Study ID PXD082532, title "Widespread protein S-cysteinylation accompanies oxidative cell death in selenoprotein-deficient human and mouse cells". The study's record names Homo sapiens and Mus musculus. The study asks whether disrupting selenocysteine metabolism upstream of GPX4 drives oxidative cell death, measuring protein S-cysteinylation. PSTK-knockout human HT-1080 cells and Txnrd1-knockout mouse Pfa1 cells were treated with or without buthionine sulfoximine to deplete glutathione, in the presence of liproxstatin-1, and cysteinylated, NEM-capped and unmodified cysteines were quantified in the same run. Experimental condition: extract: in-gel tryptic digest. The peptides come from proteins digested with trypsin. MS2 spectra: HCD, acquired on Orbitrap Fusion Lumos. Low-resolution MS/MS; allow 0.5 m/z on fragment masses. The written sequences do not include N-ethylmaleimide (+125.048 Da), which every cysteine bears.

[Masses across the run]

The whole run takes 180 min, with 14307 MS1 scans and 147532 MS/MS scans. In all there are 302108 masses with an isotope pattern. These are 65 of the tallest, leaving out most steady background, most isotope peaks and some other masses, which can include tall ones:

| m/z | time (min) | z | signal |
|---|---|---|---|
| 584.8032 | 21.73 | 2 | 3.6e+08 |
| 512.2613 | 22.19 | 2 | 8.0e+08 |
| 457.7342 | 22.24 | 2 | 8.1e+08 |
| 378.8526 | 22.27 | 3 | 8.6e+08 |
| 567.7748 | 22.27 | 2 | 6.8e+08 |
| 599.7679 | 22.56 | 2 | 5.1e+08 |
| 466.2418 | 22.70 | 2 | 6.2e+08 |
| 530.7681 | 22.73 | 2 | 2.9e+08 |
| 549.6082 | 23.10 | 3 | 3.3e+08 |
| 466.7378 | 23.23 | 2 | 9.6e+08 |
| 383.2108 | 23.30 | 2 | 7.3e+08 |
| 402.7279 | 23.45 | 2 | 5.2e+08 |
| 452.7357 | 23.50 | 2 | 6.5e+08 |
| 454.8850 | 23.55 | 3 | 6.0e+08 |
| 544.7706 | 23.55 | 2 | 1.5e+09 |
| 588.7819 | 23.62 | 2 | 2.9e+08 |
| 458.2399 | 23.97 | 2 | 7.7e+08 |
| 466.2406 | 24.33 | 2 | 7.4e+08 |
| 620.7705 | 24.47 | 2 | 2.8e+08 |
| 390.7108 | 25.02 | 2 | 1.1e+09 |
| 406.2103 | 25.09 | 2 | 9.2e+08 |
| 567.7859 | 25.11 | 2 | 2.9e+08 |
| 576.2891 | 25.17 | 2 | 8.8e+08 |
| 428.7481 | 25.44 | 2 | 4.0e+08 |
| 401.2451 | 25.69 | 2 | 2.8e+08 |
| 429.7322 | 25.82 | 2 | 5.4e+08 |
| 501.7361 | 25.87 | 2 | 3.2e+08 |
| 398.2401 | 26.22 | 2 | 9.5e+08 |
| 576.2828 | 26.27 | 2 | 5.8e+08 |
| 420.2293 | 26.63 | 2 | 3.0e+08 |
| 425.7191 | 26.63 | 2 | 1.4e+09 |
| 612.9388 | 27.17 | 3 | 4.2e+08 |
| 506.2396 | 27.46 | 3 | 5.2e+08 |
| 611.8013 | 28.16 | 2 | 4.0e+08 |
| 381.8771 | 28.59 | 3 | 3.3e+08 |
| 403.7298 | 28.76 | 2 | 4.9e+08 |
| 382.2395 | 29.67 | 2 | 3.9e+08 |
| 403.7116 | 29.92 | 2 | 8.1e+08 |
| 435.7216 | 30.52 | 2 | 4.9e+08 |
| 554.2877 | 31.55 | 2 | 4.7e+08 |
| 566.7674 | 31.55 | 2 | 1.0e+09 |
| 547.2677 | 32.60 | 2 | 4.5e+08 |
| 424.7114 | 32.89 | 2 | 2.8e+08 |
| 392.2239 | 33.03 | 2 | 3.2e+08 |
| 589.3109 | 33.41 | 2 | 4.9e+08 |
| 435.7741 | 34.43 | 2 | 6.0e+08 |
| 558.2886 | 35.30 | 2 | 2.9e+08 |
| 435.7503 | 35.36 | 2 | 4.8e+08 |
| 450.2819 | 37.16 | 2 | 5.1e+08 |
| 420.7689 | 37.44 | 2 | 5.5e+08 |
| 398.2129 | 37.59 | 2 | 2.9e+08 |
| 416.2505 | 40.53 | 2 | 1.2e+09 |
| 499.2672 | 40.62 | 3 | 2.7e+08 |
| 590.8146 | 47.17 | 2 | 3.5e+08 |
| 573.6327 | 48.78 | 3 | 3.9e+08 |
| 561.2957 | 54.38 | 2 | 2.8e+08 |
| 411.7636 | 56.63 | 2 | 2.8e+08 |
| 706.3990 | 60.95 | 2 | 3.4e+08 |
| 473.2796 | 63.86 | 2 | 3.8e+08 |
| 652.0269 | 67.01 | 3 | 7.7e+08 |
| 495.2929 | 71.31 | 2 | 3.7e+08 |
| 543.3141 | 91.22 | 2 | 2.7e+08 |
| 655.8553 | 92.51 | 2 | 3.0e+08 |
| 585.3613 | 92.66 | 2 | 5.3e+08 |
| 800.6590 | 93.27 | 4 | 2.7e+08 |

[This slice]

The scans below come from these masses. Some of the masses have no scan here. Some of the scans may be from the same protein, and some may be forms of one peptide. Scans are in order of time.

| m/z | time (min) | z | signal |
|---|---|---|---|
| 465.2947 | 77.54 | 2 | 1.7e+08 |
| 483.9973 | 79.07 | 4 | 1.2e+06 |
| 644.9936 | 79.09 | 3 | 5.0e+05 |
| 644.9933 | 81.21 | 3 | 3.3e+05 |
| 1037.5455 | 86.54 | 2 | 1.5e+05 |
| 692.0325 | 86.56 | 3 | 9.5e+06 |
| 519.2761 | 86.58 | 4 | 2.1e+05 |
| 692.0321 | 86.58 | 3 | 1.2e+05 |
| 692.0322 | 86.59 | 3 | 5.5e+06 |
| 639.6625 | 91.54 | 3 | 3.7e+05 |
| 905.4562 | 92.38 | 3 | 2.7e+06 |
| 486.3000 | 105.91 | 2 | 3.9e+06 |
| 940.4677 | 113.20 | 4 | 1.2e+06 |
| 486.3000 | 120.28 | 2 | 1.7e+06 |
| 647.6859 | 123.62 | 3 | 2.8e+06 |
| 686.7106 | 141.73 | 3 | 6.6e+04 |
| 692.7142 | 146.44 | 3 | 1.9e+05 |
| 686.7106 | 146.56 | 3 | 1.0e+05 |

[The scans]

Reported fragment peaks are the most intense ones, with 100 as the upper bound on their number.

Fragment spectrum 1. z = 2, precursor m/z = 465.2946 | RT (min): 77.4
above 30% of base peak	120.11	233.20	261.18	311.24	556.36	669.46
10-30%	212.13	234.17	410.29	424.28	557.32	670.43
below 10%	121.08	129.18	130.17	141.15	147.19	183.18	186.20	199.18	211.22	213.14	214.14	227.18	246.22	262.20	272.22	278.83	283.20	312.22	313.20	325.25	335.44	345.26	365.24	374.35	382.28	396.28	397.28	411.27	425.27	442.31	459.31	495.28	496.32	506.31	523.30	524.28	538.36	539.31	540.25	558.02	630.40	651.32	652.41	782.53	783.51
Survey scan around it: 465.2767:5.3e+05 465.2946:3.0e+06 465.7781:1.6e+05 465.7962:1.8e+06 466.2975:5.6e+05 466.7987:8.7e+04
ID: FIIPNVVK
Probability correct: 99%
Could also be: none found
Source protein: L-lactate dehydrogenase A chain (LDHA, P00338, Homo sapiens)
Labelled peaks: 147.19 (y1), 246.22 (y2), 345.26 (y3), 459.31 (y4), 556.36 (y5), 278.83 (y5^2), 669.46 (y6), 782.53 (y7), 261.18 (b2), 783.51 (b7), 129.18 (y1-18), 442.31 (y4-17), 539.31 (y5-17), 233.20 (a2), 540.25 (y5-17 13C), 557.32 (y5 13C), 670.43 (y6 13C)

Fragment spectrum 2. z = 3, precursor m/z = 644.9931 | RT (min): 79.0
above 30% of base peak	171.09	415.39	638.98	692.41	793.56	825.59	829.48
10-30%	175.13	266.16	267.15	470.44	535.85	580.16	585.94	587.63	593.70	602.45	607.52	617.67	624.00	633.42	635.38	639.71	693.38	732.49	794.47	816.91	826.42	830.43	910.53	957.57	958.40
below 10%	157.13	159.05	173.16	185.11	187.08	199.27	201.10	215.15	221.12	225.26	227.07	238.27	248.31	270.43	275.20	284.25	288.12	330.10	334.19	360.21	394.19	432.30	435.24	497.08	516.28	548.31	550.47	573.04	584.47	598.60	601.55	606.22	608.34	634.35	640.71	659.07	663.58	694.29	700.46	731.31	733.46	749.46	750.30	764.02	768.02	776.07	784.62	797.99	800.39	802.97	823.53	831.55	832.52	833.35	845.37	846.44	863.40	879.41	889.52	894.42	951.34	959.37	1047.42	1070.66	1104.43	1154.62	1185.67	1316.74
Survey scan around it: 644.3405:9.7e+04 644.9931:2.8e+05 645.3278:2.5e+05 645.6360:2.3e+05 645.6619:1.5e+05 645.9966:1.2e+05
ID: (+42.01)-LKGEM(+15.99)MDLQHGSLFLR
Probability correct: 85%
Could also be: anything else 15%
Source protein: L-lactate dehydrogenase A chain (LDHA, P00338, Homo sapiens)
Labelled peaks: 175.13 (y1), 435.24 (y3), 548.31 (y4), 635.38 (y5), 692.41 (y6), 829.48 (y7), 415.39 (y7^2), 957.57 (y8), 1070.66 (y9), 535.85 (y9^2), 1185.67 (y10), 1316.74 (y11), 659.07 (y11^2), 732.49 (y12^2), 825.59 (y14^2), 889.52 (y15^2), 284.25 (b2), 171.09 (b3^2), 863.40 (b7), 823.53 (b14^2), 157.13 (y1-18), 731.31 (b6-17), 845.37 (b7-18), 470.44 (y8-18^2 or b4), 593.70 (y10^2 or y15^3), 638.98 (parent-18^3), 830.43 (y7 13C)

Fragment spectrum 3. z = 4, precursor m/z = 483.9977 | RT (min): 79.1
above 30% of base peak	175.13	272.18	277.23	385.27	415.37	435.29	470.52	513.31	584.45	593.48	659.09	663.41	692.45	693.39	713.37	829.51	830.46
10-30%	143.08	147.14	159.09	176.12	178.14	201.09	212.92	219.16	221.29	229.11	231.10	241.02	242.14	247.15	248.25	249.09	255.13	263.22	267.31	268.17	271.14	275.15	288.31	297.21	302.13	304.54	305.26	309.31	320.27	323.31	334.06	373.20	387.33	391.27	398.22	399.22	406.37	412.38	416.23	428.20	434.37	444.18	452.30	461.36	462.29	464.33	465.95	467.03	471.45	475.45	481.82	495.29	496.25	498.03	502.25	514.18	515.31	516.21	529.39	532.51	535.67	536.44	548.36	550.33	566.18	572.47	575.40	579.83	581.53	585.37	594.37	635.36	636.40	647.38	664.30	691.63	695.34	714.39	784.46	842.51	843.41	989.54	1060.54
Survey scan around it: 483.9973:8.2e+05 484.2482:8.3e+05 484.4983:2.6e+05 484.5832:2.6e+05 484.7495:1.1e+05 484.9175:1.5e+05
Same neutral mass as scan 2, at another charge and at about the same time. Recurring here: scan 2's y1, y3, y4, y5, y6, y7, y7^2 and y11^2.
ID: (+42.01)-LKGEM(+15.99)MDLQHGSLFLR
Probability correct: 60%
Could also be: (+42.01)-LKGEMM(+15.99)DLQHGSLFLR 20%; anything else 20%
The site of the modification is ambiguous.
Source protein: L-lactate dehydrogenase A chain (LDHA, P00338, Homo sapiens)
Labelled peaks, taking the likeliest candidate: 175.13 (y1), 288.31 (y2), 435.29 (y3), 548.36 (y4), 635.36 (y5), 692.45 (y6), 829.51 (y7), 415.37 (y7^2), 593.48 (y10^2), 659.09 (y11^2), 452.30 (b4-18), 830.46 (y7 13C)

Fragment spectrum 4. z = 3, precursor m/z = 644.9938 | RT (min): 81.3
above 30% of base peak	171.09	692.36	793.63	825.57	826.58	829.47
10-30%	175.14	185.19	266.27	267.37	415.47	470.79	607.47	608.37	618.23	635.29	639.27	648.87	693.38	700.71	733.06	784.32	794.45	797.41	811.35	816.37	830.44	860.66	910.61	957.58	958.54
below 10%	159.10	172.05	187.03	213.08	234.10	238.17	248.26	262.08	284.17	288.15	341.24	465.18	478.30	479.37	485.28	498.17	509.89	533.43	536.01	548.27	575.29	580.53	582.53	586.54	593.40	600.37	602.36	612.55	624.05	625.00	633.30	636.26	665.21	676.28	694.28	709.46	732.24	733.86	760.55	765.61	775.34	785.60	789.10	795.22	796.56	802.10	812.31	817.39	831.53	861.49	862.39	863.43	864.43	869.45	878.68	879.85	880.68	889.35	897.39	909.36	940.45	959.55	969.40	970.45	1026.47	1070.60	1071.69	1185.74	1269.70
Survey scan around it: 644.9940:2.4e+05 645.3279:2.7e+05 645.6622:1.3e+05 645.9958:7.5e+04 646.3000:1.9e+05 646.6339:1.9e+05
Same precursor as scan 2, but 2 min later. Recurring here: scan 2's y7, y7^2, y8, y9, y9^2, y10, y12^2 and y14^2.
ID: (+42.01)-LKGEM(+15.99)MDLQHGSLFLR
Probability correct: 85%
Could also be: anything else 15%
Source protein: L-lactate dehydrogenase A chain (LDHA, P00338, Homo sapiens)
Labelled peaks: 175.14 (y1), 288.15 (y2), 548.27 (y4), 635.29 (y5), 692.36 (y6), 829.47 (y7), 415.47 (y7^2), 957.58 (y8), 1070.60 (y9), 536.01 (y9^2), 1185.74 (y10), 732.24 (y12^2), 825.57 (y14^2), 284.17 (b2), 341.24 (b3), 171.09 (b3^2), 863.43 (b7), 816.37 (y14-18^2), 266.27 (b2-18), 639.27 (parent-18^3), 636.26 (y5 13C), 830.44 (y7 13C), 864.43 (b7 13C)

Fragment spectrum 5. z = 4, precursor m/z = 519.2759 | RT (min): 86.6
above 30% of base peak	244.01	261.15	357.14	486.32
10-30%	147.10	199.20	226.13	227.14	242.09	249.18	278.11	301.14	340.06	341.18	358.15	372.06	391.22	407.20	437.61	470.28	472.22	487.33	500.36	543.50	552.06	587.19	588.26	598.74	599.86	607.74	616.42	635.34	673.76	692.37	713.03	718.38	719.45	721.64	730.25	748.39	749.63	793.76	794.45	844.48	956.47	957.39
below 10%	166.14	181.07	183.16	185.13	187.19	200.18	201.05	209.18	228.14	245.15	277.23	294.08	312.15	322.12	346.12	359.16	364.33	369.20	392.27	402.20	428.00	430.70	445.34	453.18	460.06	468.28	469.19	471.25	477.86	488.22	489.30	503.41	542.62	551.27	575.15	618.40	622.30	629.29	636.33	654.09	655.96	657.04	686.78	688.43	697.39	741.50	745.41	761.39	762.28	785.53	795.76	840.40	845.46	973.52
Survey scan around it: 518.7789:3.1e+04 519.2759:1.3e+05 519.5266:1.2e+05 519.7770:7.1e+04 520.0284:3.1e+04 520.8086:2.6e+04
ID: DQLIYNLLKEEQTPQNK
Probability correct: 99%
Could also be: none found
Source protein: L-lactate dehydrogenase A chain (LDHA, P00338, Homo sapiens)
Labelled peaks: 147.10 (y1), 261.15 (y2), 486.32 (y4), 587.19 (y5), 844.48 (y7), 721.64 (y12^2), 244.01 (b2), 357.14 (b3), 470.28 (b4), 468.28 (y4-18), 697.39 (y6-18), 226.13 (b2-18), 551.27 (y9^2 or b9^2), 358.15 (b3 13C), 471.25 (b4 13C), 845.46 (y7 13C)

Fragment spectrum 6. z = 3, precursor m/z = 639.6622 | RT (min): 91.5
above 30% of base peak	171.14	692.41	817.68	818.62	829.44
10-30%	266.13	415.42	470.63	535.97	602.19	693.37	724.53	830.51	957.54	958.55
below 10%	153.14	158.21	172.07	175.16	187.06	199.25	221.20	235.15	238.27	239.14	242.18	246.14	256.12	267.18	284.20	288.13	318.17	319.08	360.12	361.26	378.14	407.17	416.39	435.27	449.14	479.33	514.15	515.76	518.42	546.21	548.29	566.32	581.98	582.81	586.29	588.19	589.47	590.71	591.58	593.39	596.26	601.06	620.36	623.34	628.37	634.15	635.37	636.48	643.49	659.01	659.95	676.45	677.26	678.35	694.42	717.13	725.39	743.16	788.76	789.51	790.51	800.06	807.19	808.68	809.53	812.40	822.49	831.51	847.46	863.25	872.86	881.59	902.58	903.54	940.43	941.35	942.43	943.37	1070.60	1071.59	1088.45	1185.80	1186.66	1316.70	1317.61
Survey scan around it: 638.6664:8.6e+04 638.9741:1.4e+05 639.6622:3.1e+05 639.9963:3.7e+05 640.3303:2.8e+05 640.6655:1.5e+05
Relative to scan 2, this peptide measures about 15.99 Da lighter. The peaks in common include that scan's y4, y5, y6, y7, y8, y9, y11 and y11^2. Moved by the same mass, divided by the ion's charge: that scan's b7 to 847.46, y12^2 to 724.53, y14^2 to 817.68, y15^2 to 881.59.
ID: (+42.01)-LKGEMMDLQHGSLFLR
Probability correct: 65%
Could also be: LK(+42.01)GEMMDLQHGSLFLR 20%; anything else 15%
The site of the modification is ambiguous.
Source protein: L-lactate dehydrogenase A chain (LDHA, P00338, Homo sapiens)
Labelled peaks, taking the likeliest candidate: 175.16 (y1), 288.13 (y2), 435.27 (y3), 548.29 (y4), 635.37 (y5), 692.41 (y6), 829.44 (y7), 957.54 (y8), 479.33 (y8^2), 1070.60 (y9), 593.39 (y10^2), 1316.70 (y11), 659.01 (y11^2), 724.53 (y12^2), 817.68 (y14^2), 881.59 (y15^2), 588.19 (y15^3), 284.20 (b2), 171.14 (b3^2), 847.46 (b7), 1088.45 (b9), 812.40 (y7-17), 808.68 (y14-18^2), 266.13 (b2-18), 942.43 (b8-18), 415.42 (y7^2 or b7-18^2), 535.97 (y9^2 or b9-18^2), 636.48 (y5 13C), 693.37 (y6 13C), 830.51 (y7 13C), 943.37 (b8-18 13C), 1317.61 (y11 13C)

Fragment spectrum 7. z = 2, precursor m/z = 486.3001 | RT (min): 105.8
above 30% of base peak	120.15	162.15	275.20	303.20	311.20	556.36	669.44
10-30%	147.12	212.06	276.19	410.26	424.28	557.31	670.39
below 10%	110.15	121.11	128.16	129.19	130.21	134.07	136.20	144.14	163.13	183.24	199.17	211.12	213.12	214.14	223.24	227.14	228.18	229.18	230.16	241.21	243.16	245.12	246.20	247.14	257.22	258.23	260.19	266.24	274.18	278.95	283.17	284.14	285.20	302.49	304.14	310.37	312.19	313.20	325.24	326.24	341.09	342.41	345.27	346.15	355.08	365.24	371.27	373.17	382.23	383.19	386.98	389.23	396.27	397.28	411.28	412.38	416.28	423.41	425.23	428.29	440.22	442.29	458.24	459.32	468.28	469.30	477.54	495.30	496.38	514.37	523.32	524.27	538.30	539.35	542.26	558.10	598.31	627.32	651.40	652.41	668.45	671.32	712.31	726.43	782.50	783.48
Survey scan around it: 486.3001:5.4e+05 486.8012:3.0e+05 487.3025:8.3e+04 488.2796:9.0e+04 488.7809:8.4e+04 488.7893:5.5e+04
Against scan 1, the neutral mass is about 42.01 Da heavier. The peaks in common include scan 1's y1, y2, y3, y4, y5, y6 and y7. Shifted by that mass: that scan's b2 to 303.20.
ID: (+42.01)-FIIPNVVK
Probability correct: 85%
Could also be: anything else 15%
Source protein: L-lactate dehydrogenase A chain (LDHA, P00338, Homo sapiens)
Labelled peaks: 147.12 (y1), 246.20 (y2), 345.27 (y3), 459.32 (y4), 556.36 (y5), 669.44 (y6), 782.50 (y7), 303.20 (b2), 416.28 (b3), 229.18 (y2-17), 539.35 (y5-17), 651.40 (y6-18), 285.20 (b2-18), 495.30 (b4-18), 162.15 (a1), 275.20 (a2), 120.15 (imm F), 557.31 (y5 13C), 670.39 (y6 13C), 783.48 (y7 13C)

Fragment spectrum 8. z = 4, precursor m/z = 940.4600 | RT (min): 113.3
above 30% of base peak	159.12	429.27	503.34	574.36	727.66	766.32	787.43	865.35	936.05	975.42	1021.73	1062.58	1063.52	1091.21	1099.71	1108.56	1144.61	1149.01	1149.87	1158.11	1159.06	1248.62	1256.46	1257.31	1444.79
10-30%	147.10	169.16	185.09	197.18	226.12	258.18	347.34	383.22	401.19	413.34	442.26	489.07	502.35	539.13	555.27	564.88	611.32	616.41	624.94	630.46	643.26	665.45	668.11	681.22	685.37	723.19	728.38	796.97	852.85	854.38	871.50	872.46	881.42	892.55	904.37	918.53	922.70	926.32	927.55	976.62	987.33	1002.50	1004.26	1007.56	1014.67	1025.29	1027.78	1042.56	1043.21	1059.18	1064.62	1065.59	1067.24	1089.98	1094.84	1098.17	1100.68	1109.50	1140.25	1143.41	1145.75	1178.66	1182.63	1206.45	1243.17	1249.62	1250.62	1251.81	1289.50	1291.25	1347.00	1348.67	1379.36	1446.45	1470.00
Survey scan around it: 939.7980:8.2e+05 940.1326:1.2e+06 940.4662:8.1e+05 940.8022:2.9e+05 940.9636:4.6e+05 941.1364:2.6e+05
ID: unknown

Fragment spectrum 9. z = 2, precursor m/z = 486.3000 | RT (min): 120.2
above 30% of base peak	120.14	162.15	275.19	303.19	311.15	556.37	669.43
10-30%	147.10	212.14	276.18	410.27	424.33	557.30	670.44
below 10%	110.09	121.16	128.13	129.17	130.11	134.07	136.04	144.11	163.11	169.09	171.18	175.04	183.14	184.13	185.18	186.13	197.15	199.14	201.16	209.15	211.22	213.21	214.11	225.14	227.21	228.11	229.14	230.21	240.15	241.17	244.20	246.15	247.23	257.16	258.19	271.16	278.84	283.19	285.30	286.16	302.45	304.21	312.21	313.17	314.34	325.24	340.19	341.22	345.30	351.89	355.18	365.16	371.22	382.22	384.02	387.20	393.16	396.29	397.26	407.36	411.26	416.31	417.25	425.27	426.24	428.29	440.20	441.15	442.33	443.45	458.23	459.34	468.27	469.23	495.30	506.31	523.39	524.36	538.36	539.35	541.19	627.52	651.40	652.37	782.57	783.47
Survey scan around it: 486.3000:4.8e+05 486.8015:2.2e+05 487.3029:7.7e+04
The same precursor as scan 7, but 14 min later. Recurring here: scan 7's b3, y1, y2, y3, y4, y5, y6 and y7.
ID: (+42.01)-FIIPNVVK
Probability correct: 85%
Could also be: anything else 15%
Source protein: L-lactate dehydrogenase A chain (LDHA, P00338, Homo sapiens)
Labelled peaks: 147.10 (y1), 246.15 (y2), 345.30 (y3), 459.34 (y4), 556.37 (y5), 669.43 (y6), 782.57 (y7), 303.19 (b2), 416.31 (b3), 130.11 (y1-17), 229.14 (y2-17), 538.36 (y5-18), 539.35 (y5-17), 651.40 (y6-18), 495.30 (b4-18), 162.15 (a1), 275.19 (a2), 120.14 (imm F), 557.30 (y5 13C), 670.44 (y6 13C), 783.47 (y7 13C)

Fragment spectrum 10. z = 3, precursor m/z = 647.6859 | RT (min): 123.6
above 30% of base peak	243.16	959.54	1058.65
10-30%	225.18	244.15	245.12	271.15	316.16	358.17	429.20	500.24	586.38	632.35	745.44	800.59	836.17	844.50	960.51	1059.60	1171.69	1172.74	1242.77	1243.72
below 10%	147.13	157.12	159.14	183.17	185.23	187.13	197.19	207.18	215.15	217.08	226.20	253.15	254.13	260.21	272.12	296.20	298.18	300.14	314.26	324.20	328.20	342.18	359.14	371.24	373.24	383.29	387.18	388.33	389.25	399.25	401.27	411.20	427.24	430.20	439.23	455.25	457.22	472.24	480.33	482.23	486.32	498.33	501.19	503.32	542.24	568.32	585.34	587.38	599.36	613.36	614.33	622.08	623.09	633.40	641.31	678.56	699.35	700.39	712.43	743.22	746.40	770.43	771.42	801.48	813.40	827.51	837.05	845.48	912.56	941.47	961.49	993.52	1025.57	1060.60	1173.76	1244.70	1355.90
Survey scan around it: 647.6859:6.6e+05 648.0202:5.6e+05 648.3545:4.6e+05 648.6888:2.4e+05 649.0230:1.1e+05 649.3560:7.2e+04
ID: (+42.01)-DLADELALVDVIEDKLK
Probability correct: 80%
Could also be: anything else 20%
Source protein: L-lactate dehydrogenase A chain (LDHA, P00338, Homo sapiens), if the peptide is right
Labelled peaks: 147.13 (y1), 260.21 (y2), 388.33 (y3), 503.32 (y4), 632.35 (y5), 745.44 (y6), 844.50 (y7), 959.54 (y8), 480.33 (y8^2), 1058.65 (y9), 1171.69 (y10), 1242.77 (y11), 622.08 (y11^2), 1355.90 (y12), 678.56 (y12^2), 800.59 (y14^2), 836.17 (y15^2), 271.15 (b2), 342.18 (b3), 457.22 (b4), 699.35 (b6), 770.43 (b7), 371.24 (y3-17), 486.32 (y4-17), 253.15 (b2-18), 324.20 (b3-18), 439.23 (b4-18), 243.16 (a2), 314.26 (a3), 429.20 (a4), 586.38 (y10^2 or b5), 613.36 (y11-17^2 or y11-18^2), 389.25 (y3 13C), 633.40 (y5 13C), 700.39 (b6 13C), 746.40 (y6 13C), 771.42 (b7 13C), 845.48 (y7 13C), 960.51 (y8 13C), 1059.60 (y9 13C), 1172.74 (y10 13C), 1243.72 (y11 13C)

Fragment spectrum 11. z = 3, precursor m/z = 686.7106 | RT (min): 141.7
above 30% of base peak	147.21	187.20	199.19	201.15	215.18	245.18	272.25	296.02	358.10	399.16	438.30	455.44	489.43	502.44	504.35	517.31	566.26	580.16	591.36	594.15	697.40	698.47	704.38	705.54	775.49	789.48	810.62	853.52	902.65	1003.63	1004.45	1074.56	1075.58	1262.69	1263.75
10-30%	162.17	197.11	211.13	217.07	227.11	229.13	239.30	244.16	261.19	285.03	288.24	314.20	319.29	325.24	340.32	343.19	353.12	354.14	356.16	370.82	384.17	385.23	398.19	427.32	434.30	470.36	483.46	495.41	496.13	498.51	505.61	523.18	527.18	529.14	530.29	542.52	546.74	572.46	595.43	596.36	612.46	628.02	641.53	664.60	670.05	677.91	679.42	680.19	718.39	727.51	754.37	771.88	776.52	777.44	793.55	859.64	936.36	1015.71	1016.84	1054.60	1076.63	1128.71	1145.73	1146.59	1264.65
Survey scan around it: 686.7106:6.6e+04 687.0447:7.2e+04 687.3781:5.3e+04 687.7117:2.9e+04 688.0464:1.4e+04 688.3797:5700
ID: ITVVGVGAVGMACAISILMK
Probability correct: 99%
Could also be: none found
Source protein: L-lactate dehydrogenase A chain (LDHA, P00338, Homo sapiens)
Labelled peaks: 147.21 (y1), 504.35 (y4), 591.36 (y5), 704.38 (y6), 775.49 (y7), 1003.63 (y8), 502.44 (y8^2), 1074.56 (y9), 1262.69 (y11), 215.18 (b2), 314.20 (b3), 470.36 (b5), 697.40 (b8), 853.52 (b10), 427.32 (b10^2), 677.91 (b14^2), 197.11 (b2-18), 679.42 (b8-18), 187.20 (a2), 776.52 (y7 13C), 1004.45 (y8 13C), 1075.58 (y9 13C), 1263.75 (y11 13C)

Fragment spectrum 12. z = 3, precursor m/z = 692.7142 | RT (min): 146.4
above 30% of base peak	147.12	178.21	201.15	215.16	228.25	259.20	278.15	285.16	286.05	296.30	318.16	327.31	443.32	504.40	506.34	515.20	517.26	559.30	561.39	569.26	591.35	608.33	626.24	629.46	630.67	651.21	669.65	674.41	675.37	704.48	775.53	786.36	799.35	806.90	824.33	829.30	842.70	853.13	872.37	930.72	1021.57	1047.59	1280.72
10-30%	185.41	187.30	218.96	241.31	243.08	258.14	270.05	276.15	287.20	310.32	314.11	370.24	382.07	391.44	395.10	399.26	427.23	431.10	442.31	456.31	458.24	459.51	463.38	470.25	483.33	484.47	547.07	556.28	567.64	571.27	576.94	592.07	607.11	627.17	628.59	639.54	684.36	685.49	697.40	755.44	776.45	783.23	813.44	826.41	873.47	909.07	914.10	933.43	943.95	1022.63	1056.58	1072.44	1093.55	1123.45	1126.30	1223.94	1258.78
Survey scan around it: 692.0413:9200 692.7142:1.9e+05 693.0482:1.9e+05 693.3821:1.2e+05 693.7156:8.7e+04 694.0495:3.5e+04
ID: ITVVGVGAVGM(+15.99)ACAISILMK isolated at M+2
Probability correct: 99%
Could also be: none found
Source protein: L-lactate dehydrogenase A chain (LDHA, P00338, Homo sapiens)
Labelled peaks: 147.12 (y1), 278.15 (y2), 391.44 (y3), 504.40 (y4), 591.35 (y5), 704.48 (y6), 775.53 (y7), 930.72 (y18^2), 215.16 (b2), 314.11 (b3), 470.25 (b5), 569.26 (b6), 626.24 (b7), 697.40 (b8), 427.23 (b10^2), 786.36 (b16^2), 842.70 (b17^2), 1056.58 (y9-18), 442.31 (a5), 776.45 (y7 13C)

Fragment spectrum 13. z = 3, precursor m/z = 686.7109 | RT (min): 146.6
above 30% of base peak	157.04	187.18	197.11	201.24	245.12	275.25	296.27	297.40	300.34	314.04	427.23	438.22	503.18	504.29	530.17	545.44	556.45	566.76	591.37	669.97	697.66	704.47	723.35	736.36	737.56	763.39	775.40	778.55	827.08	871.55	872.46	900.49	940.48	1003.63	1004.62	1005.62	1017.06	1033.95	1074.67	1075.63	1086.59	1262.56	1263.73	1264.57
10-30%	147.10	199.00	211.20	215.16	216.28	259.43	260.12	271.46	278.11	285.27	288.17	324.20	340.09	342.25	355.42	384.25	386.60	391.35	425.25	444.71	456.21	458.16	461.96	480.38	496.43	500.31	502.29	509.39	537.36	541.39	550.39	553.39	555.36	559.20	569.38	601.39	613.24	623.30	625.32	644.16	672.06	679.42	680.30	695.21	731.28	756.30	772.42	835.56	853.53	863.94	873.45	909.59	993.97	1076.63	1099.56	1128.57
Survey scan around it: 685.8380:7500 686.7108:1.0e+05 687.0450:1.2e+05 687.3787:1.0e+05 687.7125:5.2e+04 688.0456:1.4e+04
Same precursor as scan 11, but 5 min later. Shared peaks include scan 11's y4, y5, y6, y7, y8, y8^2, y9 and y11.
ID: ITVVGVGAVGMACAISILMK
Probability correct: 99%
Could also be: none found
Source protein: L-lactate dehydrogenase A chain (LDHA, P00338, Homo sapiens)
Labelled peaks: 147.10 (y1), 278.11 (y2), 391.35 (y3), 504.29 (y4), 591.37 (y5), 704.47 (y6), 775.40 (y7), 1003.63 (y8), 502.29 (y8^2), 1074.67 (y9), 1262.56 (y11), 215.16 (b2), 569.38 (b6), 853.53 (b10), 427.23 (b10^2), 260.12 (y2-18), 679.42 (b8-18), 835.56 (b10-18), 187.18 (a2), 296.27 (y5^2 or b3-18), 1004.62 (y8 13C)

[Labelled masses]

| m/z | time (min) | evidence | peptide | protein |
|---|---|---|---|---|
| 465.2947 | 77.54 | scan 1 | FIIPNVVK | LDHA |
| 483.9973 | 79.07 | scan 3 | (+42.01)-LKGEM(+15.99)MDLQHGSLFLR (site uncertain) | LDHA |
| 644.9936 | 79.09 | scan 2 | (+42.01)-LKGEM(+15.99)MDLQHGSLFLR | LDHA |
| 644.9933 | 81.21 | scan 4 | (+42.01)-LKGEM(+15.99)MDLQHGSLFLR | LDHA |
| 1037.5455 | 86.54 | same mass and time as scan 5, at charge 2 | DQLIYNLLKEEQTPQNK | LDHA |
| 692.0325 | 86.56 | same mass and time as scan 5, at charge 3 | DQLIYNLLKEEQTPQNK | LDHA |
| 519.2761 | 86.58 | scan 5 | DQLIYNLLKEEQTPQNK | LDHA |
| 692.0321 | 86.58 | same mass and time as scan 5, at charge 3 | DQLIYNLLKEEQTPQNK | LDHA |
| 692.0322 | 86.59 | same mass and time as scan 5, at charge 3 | DQLIYNLLKEEQTPQNK | LDHA |
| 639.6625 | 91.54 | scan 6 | (+42.01)-LKGEMMDLQHGSLFLR (site uncertain) | LDHA |
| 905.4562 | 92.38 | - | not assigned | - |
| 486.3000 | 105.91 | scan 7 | (+42.01)-FIIPNVVK | LDHA |
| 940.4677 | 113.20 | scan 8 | not assigned | - |
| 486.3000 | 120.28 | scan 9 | (+42.01)-FIIPNVVK | LDHA |
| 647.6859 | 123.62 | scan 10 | (+42.01)-DLADELALVDVIEDKLK (uncertain) | LDHA, if the peptide is right |
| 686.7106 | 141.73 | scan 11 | ITVVGVGAVGMACAISILMK | LDHA |
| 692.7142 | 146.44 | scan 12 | ITVVGVGAVGM(+15.99)ACAISILMK isolated at M+2 | LDHA |
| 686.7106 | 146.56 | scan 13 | ITVVGVGAVGMACAISILMK | LDHA |

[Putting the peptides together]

- Scans 1, 2, 3, 4, 5, 6, 7, 9, 11, 12 and 13: 4 peptides of L-lactate dehydrogenase A chain (LDHA, P00338, Homo sapiens). These scans cover residues 6-42, 58-73 and 119-126 of its 332 residues. Scan 10 may belong here too.